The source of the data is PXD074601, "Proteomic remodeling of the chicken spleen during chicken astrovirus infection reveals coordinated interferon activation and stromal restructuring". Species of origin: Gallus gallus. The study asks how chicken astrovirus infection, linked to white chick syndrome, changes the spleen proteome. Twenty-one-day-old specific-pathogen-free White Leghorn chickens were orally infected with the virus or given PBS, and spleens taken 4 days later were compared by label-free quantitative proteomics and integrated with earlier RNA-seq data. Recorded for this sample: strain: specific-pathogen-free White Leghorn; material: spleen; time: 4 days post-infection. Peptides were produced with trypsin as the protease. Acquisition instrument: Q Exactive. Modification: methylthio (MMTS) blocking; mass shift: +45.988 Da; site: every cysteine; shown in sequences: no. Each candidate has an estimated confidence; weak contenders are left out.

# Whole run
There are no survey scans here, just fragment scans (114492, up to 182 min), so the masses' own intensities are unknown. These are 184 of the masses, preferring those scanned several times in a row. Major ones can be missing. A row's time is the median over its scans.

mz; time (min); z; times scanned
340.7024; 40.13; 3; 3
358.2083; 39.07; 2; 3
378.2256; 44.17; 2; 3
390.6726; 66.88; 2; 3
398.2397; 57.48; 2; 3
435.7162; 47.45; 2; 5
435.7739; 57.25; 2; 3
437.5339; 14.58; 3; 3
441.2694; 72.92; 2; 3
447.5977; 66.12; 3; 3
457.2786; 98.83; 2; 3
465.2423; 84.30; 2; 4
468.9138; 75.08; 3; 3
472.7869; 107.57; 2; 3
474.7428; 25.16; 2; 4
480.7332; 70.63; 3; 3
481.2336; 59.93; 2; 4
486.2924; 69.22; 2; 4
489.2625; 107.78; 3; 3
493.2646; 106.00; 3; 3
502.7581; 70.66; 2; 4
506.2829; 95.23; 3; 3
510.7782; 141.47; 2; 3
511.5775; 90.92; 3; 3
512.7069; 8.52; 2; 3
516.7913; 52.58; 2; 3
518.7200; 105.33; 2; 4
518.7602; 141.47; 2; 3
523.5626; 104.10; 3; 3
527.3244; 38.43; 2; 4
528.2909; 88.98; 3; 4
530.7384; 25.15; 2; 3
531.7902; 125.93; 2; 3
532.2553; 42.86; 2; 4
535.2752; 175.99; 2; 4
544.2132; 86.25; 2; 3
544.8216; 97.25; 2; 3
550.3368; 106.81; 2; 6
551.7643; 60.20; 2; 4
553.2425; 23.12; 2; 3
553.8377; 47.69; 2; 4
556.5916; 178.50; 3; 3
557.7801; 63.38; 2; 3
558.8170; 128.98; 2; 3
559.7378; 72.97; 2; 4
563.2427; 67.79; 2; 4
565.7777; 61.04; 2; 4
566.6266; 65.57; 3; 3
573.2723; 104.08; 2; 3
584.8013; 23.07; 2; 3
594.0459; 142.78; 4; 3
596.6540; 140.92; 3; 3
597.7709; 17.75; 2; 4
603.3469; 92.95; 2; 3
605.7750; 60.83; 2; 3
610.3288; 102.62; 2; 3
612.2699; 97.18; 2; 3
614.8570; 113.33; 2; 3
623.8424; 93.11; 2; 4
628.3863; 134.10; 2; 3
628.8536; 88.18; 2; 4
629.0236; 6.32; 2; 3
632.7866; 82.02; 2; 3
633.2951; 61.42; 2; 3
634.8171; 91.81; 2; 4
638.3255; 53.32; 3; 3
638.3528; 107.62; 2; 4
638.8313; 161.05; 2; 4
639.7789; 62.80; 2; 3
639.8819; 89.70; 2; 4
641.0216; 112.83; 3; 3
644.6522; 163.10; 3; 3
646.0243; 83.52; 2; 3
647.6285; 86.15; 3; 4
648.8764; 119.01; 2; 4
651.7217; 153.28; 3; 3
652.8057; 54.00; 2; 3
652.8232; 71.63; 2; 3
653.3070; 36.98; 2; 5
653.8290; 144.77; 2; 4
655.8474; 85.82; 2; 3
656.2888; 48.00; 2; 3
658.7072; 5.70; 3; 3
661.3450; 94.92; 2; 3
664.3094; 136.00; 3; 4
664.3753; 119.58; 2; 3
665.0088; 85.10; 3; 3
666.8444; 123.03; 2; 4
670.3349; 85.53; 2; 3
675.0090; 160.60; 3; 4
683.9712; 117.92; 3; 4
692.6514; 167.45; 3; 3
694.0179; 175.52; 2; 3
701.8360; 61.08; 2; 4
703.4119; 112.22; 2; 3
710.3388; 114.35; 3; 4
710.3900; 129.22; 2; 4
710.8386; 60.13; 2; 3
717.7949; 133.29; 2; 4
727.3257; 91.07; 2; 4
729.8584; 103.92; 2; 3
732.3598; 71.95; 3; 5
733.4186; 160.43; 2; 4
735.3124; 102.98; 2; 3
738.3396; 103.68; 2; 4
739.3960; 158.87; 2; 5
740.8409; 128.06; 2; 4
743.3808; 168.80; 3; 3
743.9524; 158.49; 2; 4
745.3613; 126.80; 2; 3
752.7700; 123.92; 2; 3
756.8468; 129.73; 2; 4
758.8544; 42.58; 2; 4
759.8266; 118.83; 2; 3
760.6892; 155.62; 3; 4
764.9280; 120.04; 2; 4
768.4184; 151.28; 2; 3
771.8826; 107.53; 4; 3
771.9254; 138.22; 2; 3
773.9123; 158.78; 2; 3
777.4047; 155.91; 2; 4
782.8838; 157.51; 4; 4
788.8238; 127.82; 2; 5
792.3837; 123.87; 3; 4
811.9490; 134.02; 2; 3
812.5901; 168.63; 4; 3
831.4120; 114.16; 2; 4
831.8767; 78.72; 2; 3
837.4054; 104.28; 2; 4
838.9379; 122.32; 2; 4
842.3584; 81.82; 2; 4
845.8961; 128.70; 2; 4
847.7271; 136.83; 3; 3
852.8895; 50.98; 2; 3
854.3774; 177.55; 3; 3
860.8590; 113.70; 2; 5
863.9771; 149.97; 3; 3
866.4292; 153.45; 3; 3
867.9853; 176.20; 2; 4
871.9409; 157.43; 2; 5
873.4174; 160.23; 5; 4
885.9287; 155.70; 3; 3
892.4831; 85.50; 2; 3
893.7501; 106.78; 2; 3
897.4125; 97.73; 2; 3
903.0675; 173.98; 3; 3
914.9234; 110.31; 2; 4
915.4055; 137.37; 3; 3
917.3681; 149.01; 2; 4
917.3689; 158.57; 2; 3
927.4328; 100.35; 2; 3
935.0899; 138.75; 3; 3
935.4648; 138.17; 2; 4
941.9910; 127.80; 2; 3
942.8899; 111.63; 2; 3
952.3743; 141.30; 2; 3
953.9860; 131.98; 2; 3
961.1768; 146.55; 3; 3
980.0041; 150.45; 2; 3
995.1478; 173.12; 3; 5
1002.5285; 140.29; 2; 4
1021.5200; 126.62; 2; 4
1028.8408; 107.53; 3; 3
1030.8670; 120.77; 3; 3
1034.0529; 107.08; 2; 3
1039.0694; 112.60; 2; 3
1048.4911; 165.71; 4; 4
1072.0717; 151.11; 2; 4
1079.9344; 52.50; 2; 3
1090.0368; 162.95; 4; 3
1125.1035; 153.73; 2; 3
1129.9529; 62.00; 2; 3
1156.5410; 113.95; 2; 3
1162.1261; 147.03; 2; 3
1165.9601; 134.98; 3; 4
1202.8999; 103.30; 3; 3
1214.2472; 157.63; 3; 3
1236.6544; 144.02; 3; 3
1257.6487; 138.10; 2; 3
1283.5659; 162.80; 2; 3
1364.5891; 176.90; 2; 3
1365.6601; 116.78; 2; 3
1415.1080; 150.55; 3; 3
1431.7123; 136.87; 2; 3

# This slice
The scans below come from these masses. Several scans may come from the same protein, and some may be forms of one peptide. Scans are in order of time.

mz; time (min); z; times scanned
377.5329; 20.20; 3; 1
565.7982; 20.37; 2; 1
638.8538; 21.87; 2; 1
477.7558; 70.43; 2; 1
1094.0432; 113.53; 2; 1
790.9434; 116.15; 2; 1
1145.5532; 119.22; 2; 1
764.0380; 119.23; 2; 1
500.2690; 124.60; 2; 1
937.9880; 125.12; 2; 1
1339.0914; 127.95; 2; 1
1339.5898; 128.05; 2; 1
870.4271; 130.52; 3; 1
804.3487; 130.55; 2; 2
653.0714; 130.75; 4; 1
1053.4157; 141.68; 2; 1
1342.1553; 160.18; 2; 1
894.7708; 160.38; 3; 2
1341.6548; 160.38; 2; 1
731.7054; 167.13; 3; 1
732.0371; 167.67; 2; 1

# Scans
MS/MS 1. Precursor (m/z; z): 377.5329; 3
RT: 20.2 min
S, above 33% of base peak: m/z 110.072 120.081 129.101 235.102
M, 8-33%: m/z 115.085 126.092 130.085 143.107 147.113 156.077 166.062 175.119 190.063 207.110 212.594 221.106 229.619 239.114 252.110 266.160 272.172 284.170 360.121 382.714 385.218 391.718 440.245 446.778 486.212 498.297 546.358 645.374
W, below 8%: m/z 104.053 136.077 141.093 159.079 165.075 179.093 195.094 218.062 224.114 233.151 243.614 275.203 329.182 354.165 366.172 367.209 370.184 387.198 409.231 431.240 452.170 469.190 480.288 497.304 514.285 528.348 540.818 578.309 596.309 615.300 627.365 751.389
Peak assignments: 147.11 y1 +K | 284.17 y2 +H | 385.22 y3 +T | 498.30 y4 +L | 645.37 y5 +F | 391.72 y6^2+ +H | 440.25 y7^2+ +P | 252.11 b2 +NH | 486.21 b4 +PH | 243.61 b4^2+ | 129.10 y1-18 | 130.09 y1-17 | 266.16 y2-18 | 367.21 y3-18 | 480.29 y4-18 | 627.37 y5-18 | 382.71 y6-18^2+ | 431.24 y7-18^2+ | 469.19 b4-17 | 235.10 b4-17^2+ | 224.11 a2 | 239.11 int TH | 110.07 immonium H | 120.08 immonium F
Peptide: NHPHFLTHK
Probability: 0.99
Source protein: Unconventional myosin-Ic (MYO1C, Q5ZLA6)

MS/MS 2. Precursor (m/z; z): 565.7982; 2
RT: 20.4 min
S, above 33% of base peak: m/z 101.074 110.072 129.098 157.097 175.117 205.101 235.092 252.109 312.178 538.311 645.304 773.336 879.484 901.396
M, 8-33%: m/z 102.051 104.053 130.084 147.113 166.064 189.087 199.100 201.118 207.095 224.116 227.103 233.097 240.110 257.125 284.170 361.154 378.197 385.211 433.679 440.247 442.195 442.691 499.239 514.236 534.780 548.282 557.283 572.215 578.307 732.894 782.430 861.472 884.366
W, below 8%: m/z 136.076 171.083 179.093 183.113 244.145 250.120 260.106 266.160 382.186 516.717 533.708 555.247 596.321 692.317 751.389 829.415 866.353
Same neutral mass as scan 1, at another charge and at about the same time. The peaks in common include scan 1's b2, y1, y2 and y7^2+.
Peak assignments: 147.11 y1 +K | 284.17 y2 +H | 782.43 y6 | 879.48 y7 +P | 440.25 y7^2+ | 252.11 b2 +NH | 130.08 y1-17 | 266.16 y2-18 | 861.47 y7-18 | 829.42 b7-18 | 224.12 a2 | 557.28 precursor-17^2+ | 382.19 int PHF | 596.32 int PHFLT | 110.07 immonium H
Peptide: NHPHFLTHK
Probability: 0.95
Source protein: Unconventional myosin-Ic (MYO1C, Q5ZLA6)

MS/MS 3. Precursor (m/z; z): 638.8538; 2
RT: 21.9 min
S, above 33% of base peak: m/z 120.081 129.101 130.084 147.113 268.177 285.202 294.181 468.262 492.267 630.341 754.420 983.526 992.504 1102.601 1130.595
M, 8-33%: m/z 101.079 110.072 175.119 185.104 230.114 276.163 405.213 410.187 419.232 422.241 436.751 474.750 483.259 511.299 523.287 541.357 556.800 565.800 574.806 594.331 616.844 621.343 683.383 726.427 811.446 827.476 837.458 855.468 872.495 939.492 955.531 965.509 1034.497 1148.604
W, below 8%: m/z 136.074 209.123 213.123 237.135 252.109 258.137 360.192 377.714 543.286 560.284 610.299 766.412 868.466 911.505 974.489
Peak assignments: 147.11 y1 +K | 294.18 y2 +F | 422.24 y3 +Q | 523.29 y4 +T | 766.41 y7 +TAA | 992.50 y9 +PE | 1148.60 y10 +R | 574.81 y10^2+ | 285.20 b2 +KR | 511.30 b4 +PE | 683.38 b6 +TA | 754.42 b7 +A | 377.71 b7^2+ | 855.47 b8 +T | 983.53 b9 +Q | 492.27 b9^2+ | 1130.60 b10 +F | 565.80 b10^2+ | 129.10 y1-18 | 130.08 y1-17 | 405.21 y3-17 | 974.49 y9-18 | 268.18 b2-17 | 837.46 b8-18 | 419.23 b8-18^2+ | 965.51 b9-18 | 483.26 b9-18^2+ | 556.80 b10-18^2+ | 726.43 a7 | 827.48 a8 | 955.53 a9 | 1102.60 a10 | 630.34 precursor-17^2+ | 230.11 int TQ | 120.08 immonium F
Peptide: KRPETAATQFK
Probability: 0.99
Source protein: Unconventional myosin-Ic (MYO1C, Q5ZLA6)

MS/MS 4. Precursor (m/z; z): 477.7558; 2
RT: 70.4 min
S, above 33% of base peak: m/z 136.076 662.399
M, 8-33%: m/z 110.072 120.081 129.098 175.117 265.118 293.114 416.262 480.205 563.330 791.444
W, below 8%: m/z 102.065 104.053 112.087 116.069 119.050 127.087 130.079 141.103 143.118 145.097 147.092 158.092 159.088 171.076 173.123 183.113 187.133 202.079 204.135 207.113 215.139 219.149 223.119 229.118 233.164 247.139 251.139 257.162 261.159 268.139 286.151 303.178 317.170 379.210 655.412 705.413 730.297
Peak assignments: 175.12 y1 +R | 303.18 y2 +Q | 416.26 y3 +L | 563.33 y4 +F | 662.40 y5 +V | 791.44 y6 +E | 293.11 b2 +YE | 158.09 y1-17 | 286.15 y2-17 | 265.12 a2 | 229.12 int EV | 233.16 int FL-28 | 261.16 int FL | 112.09 immonium R-17 | 120.08 immonium F | 136.08 immonium Y
Peptide: YEVFLQR
Probability: 0.99
Source protein: Unconventional myosin-Ic (MYO1C, Q5ZLA6)

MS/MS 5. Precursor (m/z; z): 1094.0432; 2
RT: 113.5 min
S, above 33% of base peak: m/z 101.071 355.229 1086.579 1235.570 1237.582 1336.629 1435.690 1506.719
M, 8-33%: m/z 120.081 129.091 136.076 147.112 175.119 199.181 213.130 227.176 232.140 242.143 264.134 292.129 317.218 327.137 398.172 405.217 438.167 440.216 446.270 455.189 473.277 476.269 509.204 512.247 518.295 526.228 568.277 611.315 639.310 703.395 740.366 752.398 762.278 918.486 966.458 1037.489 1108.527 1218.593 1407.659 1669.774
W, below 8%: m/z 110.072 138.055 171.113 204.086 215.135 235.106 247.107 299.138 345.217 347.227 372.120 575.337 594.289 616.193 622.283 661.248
Peak assignments: 147.11 y1 +K | 347.23 y3 +TV | 476.27 y4 +E | 575.34 y5 +V | 703.40 y6 +Q | 918.49 y8 +SQ | 1086.58 y10 +PA | 1235.57 y11 +C | 1336.63 y12 +T | 1435.69 y13 +V | 1506.72 y14 +A | 1669.77 y15 +Y | 1037.49 y18^2+ +LQY | 227.18 b2 +IL | 355.23 b3 +Q | 518.30 b4 +Y | 752.40 b6 +YA | 199.18 a2 | 171.11 int AV | 235.11 int YA | 264.13 int QY-28 | 292.13 int QY | 398.17 int YYA | 455.19 int QYY | 512.25 int PASQQ | 526.23 int QYYA | 568.28 int LQYY | 611.32 int PASQQV | 101.07 immonium Q | 136.08 immonium Y
Peptide: ILQYYAVTCPASQQVETVK
Probability: 0.99
Source protein: Unconventional myosin-Ic (MYO1C, Q5ZLA6)

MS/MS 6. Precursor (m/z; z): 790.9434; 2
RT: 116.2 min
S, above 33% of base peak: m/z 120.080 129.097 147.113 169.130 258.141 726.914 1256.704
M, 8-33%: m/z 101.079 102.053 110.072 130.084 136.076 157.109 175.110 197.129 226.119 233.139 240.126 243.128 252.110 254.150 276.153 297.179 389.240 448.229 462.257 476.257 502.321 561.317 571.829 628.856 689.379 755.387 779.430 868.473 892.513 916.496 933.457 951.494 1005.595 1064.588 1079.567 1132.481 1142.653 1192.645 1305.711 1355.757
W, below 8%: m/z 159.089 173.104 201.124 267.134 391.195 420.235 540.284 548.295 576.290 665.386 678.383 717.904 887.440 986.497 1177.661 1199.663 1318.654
Peak assignments: 147.11 y1 +K | 276.15 y2 +E | 389.24 y3 +L | 502.32 y4 +L | 665.39 y5 +Y | 779.43 y6 +N | 892.51 y7 +L | 1005.60 y8 +I | 1142.65 y9 +H | 571.83 y9^2+ | 1199.66 y10 +G | 1256.70 y11 +G | 628.86 y11^2+ | 1355.76 y12 +V | 678.38 y12^2+ | 726.91 y13^2+ +P | 226.12 b3 +GAP | 576.29 b7 | 689.38 b8 +I | 916.50 b10 +LN | 1079.57 b11 +Y | 540.28 b11^2+ | 1192.65 b12 +L | 1305.71 b13 +L | 717.90 b14^2+ +E | 130.08 y1-17 | 258.14 y2-18 | 548.30 a7 | 197.13 int PV | 252.11 int GGH | 254.15 int PVG | 391.20 int LNY | 448.23 int PVGGH | 561.32 int PVGGHI | 110.07 immonium H | 136.08 immonium Y
Peptide: GAPVGGHILNYLLEK
Probability: 0.99
Source protein: Unconventional myosin-Ic (MYO1C, Q5ZLA6)

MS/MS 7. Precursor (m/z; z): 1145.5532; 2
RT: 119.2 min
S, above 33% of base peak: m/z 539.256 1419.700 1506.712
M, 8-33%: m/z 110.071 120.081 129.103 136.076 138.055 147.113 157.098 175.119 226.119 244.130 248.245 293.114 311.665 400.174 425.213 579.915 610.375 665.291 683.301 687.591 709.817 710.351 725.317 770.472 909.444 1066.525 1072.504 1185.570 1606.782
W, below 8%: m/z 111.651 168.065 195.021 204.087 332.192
Peak assignments: 175.12 y1 +R | 425.21 y3 +SY | 539.26 y4 +N | 725.32 y6 +AD | 909.44 y8 +AI | 1072.50 y9 +Y | 1185.57 y10 +L | 1419.70 y12 +PH | 710.35 y12^2+ | 1506.71 y13 +S | 1066.53 y18^2+ | 157.10 b2 +GV | 244.13 b3 +S | 683.30 b6 +FYE | 226.12 b3-18 | 665.29 b6-18 | 129.10 a2 | 293.11 int YE | 110.07 immonium H | 120.08 immonium F | 136.08 immonium Y
Peptide: GVSFYEVSPHLYAIADNSYR isolated at M+2
Probability: 0.99
Source protein: Unconventional myosin-Ic (MYO1C, Q5ZLA6)

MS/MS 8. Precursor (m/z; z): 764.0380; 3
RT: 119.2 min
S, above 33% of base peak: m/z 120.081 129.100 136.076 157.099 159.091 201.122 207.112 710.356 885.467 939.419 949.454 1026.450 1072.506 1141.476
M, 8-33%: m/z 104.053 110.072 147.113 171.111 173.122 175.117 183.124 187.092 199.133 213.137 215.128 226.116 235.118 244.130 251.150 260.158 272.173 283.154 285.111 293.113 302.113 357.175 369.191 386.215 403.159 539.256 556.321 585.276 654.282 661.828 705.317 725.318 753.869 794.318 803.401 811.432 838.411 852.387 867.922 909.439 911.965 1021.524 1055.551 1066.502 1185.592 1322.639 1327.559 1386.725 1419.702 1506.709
Peak assignments: 175.12 y1 +R | 539.26 y4 +NSY | 654.28 y5 +D | 725.32 y6 +A | 838.41 y7 +I | 909.44 y8 +A | 1072.51 y9 +Y | 1185.59 y10 +L | 1322.64 y11 +H | 661.83 y11^2+ | 1419.70 y12 +P | 710.36 y12^2+ | 1506.71 y13 +S | 753.87 y13^2+ | 803.40 y14^2+ +V | 867.92 y15^2+ +E | 949.45 y16^2+ +Y | 1066.50 y18^2+ +SF | 157.10 b2 +GV | 244.13 b3 +S | 226.12 b3-18 | 129.10 a2 | 235.12 int PH | 251.15 int HL | 293.11 int YE | 110.07 immonium H | 120.08 immonium F | 136.08 immonium Y
Peptide: GVSFYEVSPHLYAIADNSYR isolated at M+2
Probability: 0.99
Source protein: Unconventional myosin-Ic (MYO1C, Q5ZLA6)

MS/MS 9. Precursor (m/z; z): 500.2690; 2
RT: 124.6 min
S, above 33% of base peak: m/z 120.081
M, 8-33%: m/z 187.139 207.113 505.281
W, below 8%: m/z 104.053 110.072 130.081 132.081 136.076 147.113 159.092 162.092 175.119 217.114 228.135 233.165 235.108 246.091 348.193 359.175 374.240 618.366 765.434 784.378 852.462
Peak assignments: 147.11 y1 +K | 374.24 y3 +NL | 505.28 y4 +M | 618.37 y5 +L | 765.43 y6 +F | 852.46 y7 +S | 235.11 b2 +FS | 207.11 a2 | 228.14 int NL | 246.09 int MN | 348.19 int SFL | 359.18 int LMN | 104.05 immonium M | 120.08 immonium F
Peptide: FSFLMNLK
Probability: 0.99
Source protein: Unconventional myosin-Ic (MYO1C, Q5ZLA6)

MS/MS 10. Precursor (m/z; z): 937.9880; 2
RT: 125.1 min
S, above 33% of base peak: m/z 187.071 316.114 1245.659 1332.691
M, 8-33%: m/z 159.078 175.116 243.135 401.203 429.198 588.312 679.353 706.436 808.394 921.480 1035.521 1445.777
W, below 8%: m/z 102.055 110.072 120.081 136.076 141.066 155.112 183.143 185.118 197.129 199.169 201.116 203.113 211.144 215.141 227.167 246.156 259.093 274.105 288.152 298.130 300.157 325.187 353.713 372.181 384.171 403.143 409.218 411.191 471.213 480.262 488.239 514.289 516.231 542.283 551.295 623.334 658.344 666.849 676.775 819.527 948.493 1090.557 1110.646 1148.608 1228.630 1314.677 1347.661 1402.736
Peak assignments: 246.16 y2 +AR | 409.22 y3 +Y | 551.30 y5 +AA | 679.35 y6 +Q | 808.39 y7 +E | 921.48 y8 +L | 1035.52 y9 +N | 1148.61 y10 +L | 1245.66 y11 +P | 623.33 y11^2+ | 1332.69 y12 +S | 666.85 y12^2+ | 1445.78 y13 +I | 187.07 b2 +GE | 316.11 b3 +E | 429.20 b4 +L | 542.28 b5 +I | 1228.63 y11-17 | 1314.68 y12-18 | 411.19 b4-18 | 159.08 a2 | 401.20 a4 | 514.29 a5 | 211.14 int PL | 215.14 int EL-28 | 243.14 int EL | 259.09 int EE | 325.19 int PLN | 102.06 immonium E | 136.08 immonium Y
Peptide: GEELISPLNLEQAAYAR isolated at M+1
Probability: 0.99
Source protein: Unconventional myosin-Ic (MYO1C, Q5ZLA6)

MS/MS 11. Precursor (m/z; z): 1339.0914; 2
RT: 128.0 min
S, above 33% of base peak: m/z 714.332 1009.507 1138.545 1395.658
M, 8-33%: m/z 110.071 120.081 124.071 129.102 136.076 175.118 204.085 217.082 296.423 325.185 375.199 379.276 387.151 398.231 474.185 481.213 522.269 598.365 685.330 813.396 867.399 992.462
Peak assignments: 375.20 y3 +NNK | 522.27 y4 +F | 685.33 y5 +Y | 813.40 y6 +Q | 1009.51 y8 +PV | 1138.55 y9 +E | 1395.66 y11 +AW | 217.08 b2 +SE | 474.19 b4 +QE | 129.10 y1-18 | 387.15 int EQE | 120.08 immonium F | 136.08 immonium Y
Peptide: SEQEEYESEGIAWEPVQYFNNK isolated at M+1
Probability: 0.90
Source protein: Unconventional myosin-Ic (MYO1C, Q5ZLA6)

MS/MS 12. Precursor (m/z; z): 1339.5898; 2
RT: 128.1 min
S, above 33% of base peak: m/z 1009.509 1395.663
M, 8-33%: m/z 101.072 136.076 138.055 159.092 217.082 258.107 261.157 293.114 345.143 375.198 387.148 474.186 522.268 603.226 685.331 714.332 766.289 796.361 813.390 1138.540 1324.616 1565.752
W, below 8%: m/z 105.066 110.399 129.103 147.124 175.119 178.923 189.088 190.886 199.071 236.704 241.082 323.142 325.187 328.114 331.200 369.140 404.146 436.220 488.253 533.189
Peak assignments: 261.16 y2 +NK | 375.20 y3 +N | 522.27 y4 +F | 685.33 y5 +Y | 813.39 y6 +Q | 1009.51 y8 +PV | 1138.54 y9 +E | 1324.62 y10 +W | 1395.66 y11 +A | 217.08 b2 +SE | 345.14 b3 +Q | 474.19 b4 +E | 603.23 b5 +E | 766.29 b6 +Y | 129.10 y1-18 | 796.36 y6-17 | 199.07 b2-18 | 328.11 b3-17 | 189.09 a2 | 258.11 int EQ | 293.11 int EY | 325.19 int PVQ | 369.14 int EQE-18 | 387.15 int EQE | 488.25 int PVQY | 101.07 immonium Q | 136.08 immonium Y | 159.09 immonium W
Peptide: SEQEEYESEGIAWEPVQYFNNK isolated at M+2
Probability: 0.99
Source protein: Unconventional myosin-Ic (MYO1C, Q5ZLA6)

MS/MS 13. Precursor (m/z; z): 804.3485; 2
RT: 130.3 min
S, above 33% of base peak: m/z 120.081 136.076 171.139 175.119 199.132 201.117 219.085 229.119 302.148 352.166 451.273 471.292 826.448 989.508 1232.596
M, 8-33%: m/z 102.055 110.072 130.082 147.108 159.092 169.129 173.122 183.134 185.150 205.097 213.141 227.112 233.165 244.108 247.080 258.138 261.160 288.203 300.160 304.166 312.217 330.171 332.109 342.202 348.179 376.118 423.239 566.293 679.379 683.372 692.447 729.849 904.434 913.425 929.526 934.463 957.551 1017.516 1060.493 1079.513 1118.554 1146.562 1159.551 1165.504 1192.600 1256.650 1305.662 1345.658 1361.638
Peak assignments: 175.12 y1 +R | 288.20 y2 +I | 566.29 y4 +DY | 679.38 y5 +L | 826.45 y6 +F | 989.51 y7 +Y | 1118.55 y8 +E | 1232.60 y9 +N | 1361.64 y10 +E | 729.85 y11^2+ +P | 102.06 immonium E | 120.08 immonium F | 136.08 immonium Y
Peptide: CPENEYFLDYIR
Probability: 0.99
Source protein: Unconventional myosin-Ic (MYO1C, Q5ZLA6)

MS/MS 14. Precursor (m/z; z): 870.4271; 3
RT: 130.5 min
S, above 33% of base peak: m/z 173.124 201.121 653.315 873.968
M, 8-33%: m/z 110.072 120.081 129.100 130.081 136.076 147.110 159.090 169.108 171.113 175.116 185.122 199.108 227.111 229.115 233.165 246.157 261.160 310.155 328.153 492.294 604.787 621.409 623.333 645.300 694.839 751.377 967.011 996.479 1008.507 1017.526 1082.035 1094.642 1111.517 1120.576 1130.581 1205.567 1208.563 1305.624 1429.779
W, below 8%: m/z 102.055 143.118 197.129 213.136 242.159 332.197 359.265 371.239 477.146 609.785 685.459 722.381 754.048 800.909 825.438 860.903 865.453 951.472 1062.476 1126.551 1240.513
Peak assignments: 359.27 y3 +LVK | 685.46 y7 | 825.44 y15^2+ | 873.97 y16^2+ +P | 967.01 y17^2+ +W | 1017.53 y18^2+ +T | 1082.04 y19^2+ +E | 1130.58 y20^2+ +P | 201.12 b2 +SL | 865.45 y16-17^2+ | 1008.51 y18-18^2+ | 477.15 int CPET | 102.06 immonium E | 110.07 immonium H | 159.09 immonium W
Peptide: SLCPETWPTWDGRPHDGVAVLVK
Probability: 0.90
Source protein: Unconventional myosin-Ic (MYO1C, Q5ZLA6)

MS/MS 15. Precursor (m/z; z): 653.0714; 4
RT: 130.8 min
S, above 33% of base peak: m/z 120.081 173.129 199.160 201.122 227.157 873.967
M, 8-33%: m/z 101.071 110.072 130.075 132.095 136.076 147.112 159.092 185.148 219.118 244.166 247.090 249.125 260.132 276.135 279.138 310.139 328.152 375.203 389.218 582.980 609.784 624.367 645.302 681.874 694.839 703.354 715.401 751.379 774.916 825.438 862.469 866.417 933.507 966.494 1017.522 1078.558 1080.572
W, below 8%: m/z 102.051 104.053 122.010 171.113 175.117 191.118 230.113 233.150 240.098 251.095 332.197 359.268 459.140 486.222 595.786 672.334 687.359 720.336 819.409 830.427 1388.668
The same neutral mass as scan 14, in a different charge state and at about the same time. The peaks in common include scan 14's b2, y3, y15^2+, y16^2+ and y18^2+.
Peak assignments: 147.11 y1 +K | 359.27 y3 +LV | 624.37 y12^2+ | 681.87 y13^2+ +D | 774.92 y14^2+ +W | 825.44 y15^2+ +T | 873.97 y16^2+ +P | 582.98 y16^3+ | 1017.52 y18^2+ +TW | 201.12 b2 +SL | 173.13 a2 | 310.14 int PET-18 | 328.15 int PET | 110.07 immonium H | 159.09 immonium W
Peptide: SLCPETWPTWDGRPHDGVAVLVK
Probability: 0.90
Source protein: Unconventional myosin-Ic (MYO1C, Q5ZLA6)

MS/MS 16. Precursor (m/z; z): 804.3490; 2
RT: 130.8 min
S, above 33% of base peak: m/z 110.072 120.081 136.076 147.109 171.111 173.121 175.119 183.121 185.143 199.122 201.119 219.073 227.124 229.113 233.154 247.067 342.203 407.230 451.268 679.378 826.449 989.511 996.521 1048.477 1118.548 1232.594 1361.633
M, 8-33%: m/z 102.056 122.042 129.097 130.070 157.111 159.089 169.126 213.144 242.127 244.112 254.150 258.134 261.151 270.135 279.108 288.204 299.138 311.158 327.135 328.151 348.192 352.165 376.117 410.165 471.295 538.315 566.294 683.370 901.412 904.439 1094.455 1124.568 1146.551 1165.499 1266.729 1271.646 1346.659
Same precursor as scan 13. The peaks in common include scan 13's y2, y4, y5, y6, y7, y8, y9 and y10.
Peak assignments: 175.12 y1 +R | 288.20 y2 +I | 451.27 y3 +Y | 566.29 y4 +D | 679.38 y5 +L | 826.45 y6 +F | 989.51 y7 +Y | 1118.55 y8 +E | 1232.59 y9 +N | 1361.63 y10 +E | 102.06 immonium E | 120.08 immonium F | 136.08 immonium Y
Peptide: CPENEYFLDYIR
Probability: 0.99
Source protein: Unconventional myosin-Ic (MYO1C, Q5ZLA6)

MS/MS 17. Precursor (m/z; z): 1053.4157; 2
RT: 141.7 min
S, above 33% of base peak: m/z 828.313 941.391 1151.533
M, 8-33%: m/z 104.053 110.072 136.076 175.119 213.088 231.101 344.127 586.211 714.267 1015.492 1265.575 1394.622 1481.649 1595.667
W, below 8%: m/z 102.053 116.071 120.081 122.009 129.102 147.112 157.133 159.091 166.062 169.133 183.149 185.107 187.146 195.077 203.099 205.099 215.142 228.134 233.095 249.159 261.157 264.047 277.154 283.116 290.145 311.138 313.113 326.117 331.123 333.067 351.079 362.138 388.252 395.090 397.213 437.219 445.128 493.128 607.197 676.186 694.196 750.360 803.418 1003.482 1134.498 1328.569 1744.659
Peak assignments: 175.12 y1 +R | 290.15 y2 +D | 437.22 y3 +F | 586.21 y4 +C | 714.27 y5 +Q | 828.31 y6 +N | 941.39 y7 +I | 1151.53 y9 +PI | 1265.58 y10 +N | 1394.62 y11 +E | 1481.65 y12 +S | 231.10 b2 +ET | 362.14 b3 +M | 1134.50 y9-17 | 213.09 b2-18 | 344.13 b3-18 | 493.13 b4-18 | 694.20 b6-18 | 203.10 a2 | 205.10 int TM-28 | 228.13 int IN | 233.10 int TM | 264.05 int CN | 313.11 int NSE-18 | 331.12 int NSE | 333.07 int CNS-18 | 351.08 int CNS | 395.09 int MCN | 104.05 immonium M | 120.08 immonium F
Peptide: ETMCNSENPIINQCFDR
Probability: 0.99
Source protein: Unconventional myosin-Ic (MYO1C, Q5ZLA6)

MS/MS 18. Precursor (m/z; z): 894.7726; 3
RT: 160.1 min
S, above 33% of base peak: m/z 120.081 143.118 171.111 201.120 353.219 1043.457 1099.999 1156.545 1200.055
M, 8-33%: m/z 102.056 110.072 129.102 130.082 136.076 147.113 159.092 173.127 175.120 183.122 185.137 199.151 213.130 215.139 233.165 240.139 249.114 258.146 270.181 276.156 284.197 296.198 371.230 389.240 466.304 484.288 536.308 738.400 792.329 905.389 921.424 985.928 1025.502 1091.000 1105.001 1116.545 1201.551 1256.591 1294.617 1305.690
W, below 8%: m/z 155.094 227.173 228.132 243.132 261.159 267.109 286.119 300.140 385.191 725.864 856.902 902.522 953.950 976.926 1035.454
Peak assignments: 147.11 y1 +K | 276.16 y2 +E | 389.24 y3 +L | 536.31 y4 +F | 738.40 y6 +TT | 1025.50 y9 +ATD | 1294.62 y12 +PGD | 725.86 y13^2+ +R | 856.90 y15^2+ +CL | 921.42 y16^2+ +E | 1043.46 y18^2+ +DE | 1100.00 y19^2+ +L | 1156.55 y20^2+ +I | 1200.06 y21^2+ +S | 1256.59 y22^2+ +I | 171.11 b2 +GI | 284.20 b3 +I | 371.23 b4 +S | 129.10 y1-18 | 258.15 y2-18 | 976.93 y17-18^2+ | 1091.00 y19-18^2+ | 353.22 b4-18 | 466.30 b5-18 | 143.12 a2 | 215.14 int LE-28 | 233.17 int FL-28 | 243.13 int LE | 261.16 int FL | 102.06 immonium E | 120.08 immonium F
Peptide: GIISILDEECLRPGDATDTTFLEK
Probability: 0.99
Source protein: Unconventional myosin-Ic (MYO1C, Q5ZLA6)

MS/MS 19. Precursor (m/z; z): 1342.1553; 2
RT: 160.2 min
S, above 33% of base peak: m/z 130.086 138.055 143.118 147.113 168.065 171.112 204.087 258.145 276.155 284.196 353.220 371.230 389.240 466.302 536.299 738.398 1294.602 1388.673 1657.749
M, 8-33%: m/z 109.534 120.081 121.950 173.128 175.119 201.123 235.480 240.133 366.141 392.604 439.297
Peak assignments: 147.11 y1 +K | 276.16 y2 +E | 389.24 y3 +L | 536.30 y4 +F | 738.40 y6 +TT | 1294.60 y12 | 171.11 b2 +GI | 284.20 b3 +I | 371.23 b4 +S | 1388.67 b12 | 130.09 y1-17 | 258.15 y2-18 | 353.22 b4-18 | 466.30 b5-18 | 143.12 a2 | 173.13 int IS-28 | 201.12 int IS | 120.08 immonium F
Peptide: GIISILDEECLRPGDATDTTFLEK isolated at M+1
Probability: 0.90
Source protein: Unconventional myosin-Ic (MYO1C, Q5ZLA6)

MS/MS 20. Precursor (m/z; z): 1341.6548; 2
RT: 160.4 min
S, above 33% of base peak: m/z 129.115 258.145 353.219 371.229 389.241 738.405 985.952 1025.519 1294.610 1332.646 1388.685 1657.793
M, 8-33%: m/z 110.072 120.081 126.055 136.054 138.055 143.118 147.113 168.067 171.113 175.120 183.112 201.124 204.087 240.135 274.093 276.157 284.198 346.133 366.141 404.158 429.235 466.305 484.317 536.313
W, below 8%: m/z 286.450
The same neutral mass as scan 18, in a different charge state and at about the same time. Recurring here: that scan's b4, y1, y2, y3, y4, y6, y9 and y12.
Peak assignments: 147.11 y1 +K | 276.16 y2 +E | 389.24 y3 +L | 536.31 y4 +F | 738.41 y6 +TT | 1025.52 y9 +ATD | 1294.61 y12 +PGD | 985.95 y17^2+ | 171.11 b2 +GI | 284.20 b3 +I | 371.23 b4 +S | 484.32 b5 +I | 1388.69 b12 | 1657.79 b15 +PGD | 258.15 y2-18 | 353.22 b4-18 | 466.31 b5-18 | 143.12 a2 | 1332.65 precursor-18^2+ | 183.11 int IS-18 | 201.12 int IS | 429.24 int SILD | 120.08 immonium F | 129.12 immonium R
Peptide: GIISILDEECLRPGDATDTTFLEK
Probability: 0.99
Source protein: Unconventional myosin-Ic (MYO1C, Q5ZLA6)

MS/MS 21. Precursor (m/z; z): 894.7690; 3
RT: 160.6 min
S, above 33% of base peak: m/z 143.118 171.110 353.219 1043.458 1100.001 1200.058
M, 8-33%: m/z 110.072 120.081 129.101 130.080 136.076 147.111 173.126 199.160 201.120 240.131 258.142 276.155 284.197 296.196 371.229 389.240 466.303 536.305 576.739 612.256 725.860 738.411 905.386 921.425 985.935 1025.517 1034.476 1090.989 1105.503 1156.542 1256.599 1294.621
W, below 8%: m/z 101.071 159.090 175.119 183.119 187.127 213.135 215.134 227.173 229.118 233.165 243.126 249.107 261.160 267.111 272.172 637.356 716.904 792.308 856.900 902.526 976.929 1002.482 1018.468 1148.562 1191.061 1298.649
The same neutral mass as scan 20, in a different charge state and at about the same time. Shared peaks include scan 20's y1, y2, y3, y4, y6, y9, y12 and y17^2+.
Peak assignments: 147.11 y1 +K | 276.16 y2 +E | 389.24 y3 +L | 536.31 y4 +F | 637.36 y5 +T | 738.41 y6 +T | 1025.52 y9 +ATD | 1294.62 y12 +PGD | 725.86 y13^2+ +R | 856.90 y15^2+ +CL | 921.43 y16^2+ +E | 985.94 y17^2+ +E | 1043.46 y18^2+ +D | 1100.00 y19^2+ +L | 1156.54 y20^2+ +I | 1200.06 y21^2+ +S | 1256.60 y22^2+ +I | 171.11 b2 +GI | 284.20 b3 +I | 371.23 b4 +S | 129.10 y1-18 | 258.14 y2-18 | 976.93 y17-18^2+ | 1090.99 y19-18^2+ | 1191.06 y21-18^2+ | 353.22 b4-18 | 466.30 b5-18 | 143.12 a2 | 229.12 int LD | 233.17 int FL-28 | 261.16 int FL | 120.08 immonium F
Peptide: GIISILDEECLRPGDATDTTFLEK
Probability: 0.99
Source protein: Unconventional myosin-Ic (MYO1C, Q5ZLA6)

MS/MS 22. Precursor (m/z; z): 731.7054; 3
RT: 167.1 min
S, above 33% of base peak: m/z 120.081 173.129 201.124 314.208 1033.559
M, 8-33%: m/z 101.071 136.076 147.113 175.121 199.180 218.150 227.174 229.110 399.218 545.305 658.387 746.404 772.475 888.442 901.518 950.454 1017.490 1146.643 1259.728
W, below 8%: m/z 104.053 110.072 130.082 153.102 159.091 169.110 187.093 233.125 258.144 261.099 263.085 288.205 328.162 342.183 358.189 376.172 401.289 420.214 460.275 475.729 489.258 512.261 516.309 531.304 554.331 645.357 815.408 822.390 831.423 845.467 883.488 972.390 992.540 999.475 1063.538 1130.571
Peak assignments: 175.12 y1 +R | 288.21 y2 +L | 401.29 y3 +L | 516.31 y4 +D | 645.36 y5 +E | 831.42 y7 +GE | 888.44 y8 +G | 1017.49 y9 +E | 1130.57 y10 +L | 512.26 b4 | 822.39 b6 +FY | 950.45 b7 +Q | 475.73 b7^2+ | 1063.54 b8 +L | 999.48 y9-18 | 101.07 immonium Q | 110.07 immonium H | 120.08 immonium F | 136.08 immonium Y
Peptide: NFHIFYQLLEGGEEDLLR
Probability: 0.99
Source protein: Unconventional myosin-Ic (MYO1C, Q5ZLA6)

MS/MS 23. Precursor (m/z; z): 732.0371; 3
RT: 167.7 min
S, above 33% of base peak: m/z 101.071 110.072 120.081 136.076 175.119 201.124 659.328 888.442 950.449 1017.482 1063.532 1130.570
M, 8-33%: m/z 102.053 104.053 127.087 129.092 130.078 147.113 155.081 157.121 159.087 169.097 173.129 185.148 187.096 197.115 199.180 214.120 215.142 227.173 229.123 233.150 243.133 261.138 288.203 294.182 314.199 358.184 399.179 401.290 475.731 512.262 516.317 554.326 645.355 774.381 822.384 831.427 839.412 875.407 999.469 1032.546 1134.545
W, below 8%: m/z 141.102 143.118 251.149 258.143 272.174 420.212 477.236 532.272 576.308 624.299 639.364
Peak assignments: 175.12 y1 +R | 288.20 y2 +L | 401.29 y3 +L | 516.32 y4 +D | 645.36 y5 +E | 831.43 y7 +GE | 888.44 y8 +G | 1017.48 y9 +E | 1130.57 y10 +L | 399.18 b3 +NFH | 512.26 b4 +I | 659.33 b5 +F | 822.38 b6 +Y | 950.45 b7 +Q | 475.73 b7^2+ | 1063.53 b8 +L | 532.27 b8^2+ | 839.41 b14^2+ | 999.47 y9-18 | 243.13 int LE | 251.15 int HI | 101.07 immonium Q | 110.07 immonium H | 120.08 immonium F | 136.08 immonium Y
Peptide: NFHIFYQLLEGGEEDLLR isolated at M+1
Probability: 0.99
Source protein: Unconventional myosin-Ic (MYO1C, Q5ZLA6)

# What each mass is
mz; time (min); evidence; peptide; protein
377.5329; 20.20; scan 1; NHPHFLTHK; MYO1C
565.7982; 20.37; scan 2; NHPHFLTHK; MYO1C
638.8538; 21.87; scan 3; KRPETAATQFK; MYO1C
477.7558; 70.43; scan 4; YEVFLQR; MYO1C
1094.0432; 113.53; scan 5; ILQYYAVTCPASQQVETVK; MYO1C
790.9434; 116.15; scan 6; GAPVGGHILNYLLEK; MYO1C
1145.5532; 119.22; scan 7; GVSFYEVSPHLYAIADNSYR isolated at M+2; MYO1C
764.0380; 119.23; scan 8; GVSFYEVSPHLYAIADNSYR isolated at M+2; MYO1C
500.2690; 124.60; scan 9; FSFLMNLK; MYO1C
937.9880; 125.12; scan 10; GEELISPLNLEQAAYAR isolated at M+1; MYO1C
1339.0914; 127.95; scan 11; SEQEEYESEGIAWEPVQYFNNK isolated at M+1; MYO1C
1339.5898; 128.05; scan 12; SEQEEYESEGIAWEPVQYFNNK isolated at M+2; MYO1C
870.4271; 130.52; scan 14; SLCPETWPTWDGRPHDGVAVLVK; MYO1C
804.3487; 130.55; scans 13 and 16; CPENEYFLDYIR; MYO1C
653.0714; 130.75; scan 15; SLCPETWPTWDGRPHDGVAVLVK; MYO1C
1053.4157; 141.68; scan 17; ETMCNSENPIINQCFDR; MYO1C
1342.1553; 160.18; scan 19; GIISILDEECLRPGDATDTTFLEK isolated at M+1; MYO1C
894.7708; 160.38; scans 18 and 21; GIISILDEECLRPGDATDTTFLEK; MYO1C
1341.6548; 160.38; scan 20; GIISILDEECLRPGDATDTTFLEK; MYO1C
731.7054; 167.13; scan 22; NFHIFYQLLEGGEEDLLR; MYO1C
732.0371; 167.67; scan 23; NFHIFYQLLEGGEEDLLR isolated at M+1; MYO1C

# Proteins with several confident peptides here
- Scans 1, 2, 3, 4, 5, 6, 7, 8, 9, 10, 11, 12, 13, 14, 15, 16, 17, 18, 19, 20, 21, 22 and 23: 14 peptides of Unconventional myosin-Ic (MYO1C, Q5ZLA6). These scans cover residues 71-90, 118-136, 175-189, 201-218, 327-343, 421-442, 454-477, 484-492, 537-553, 560-570, 633-639, 642-664 and 767-786 of its 1028 residues.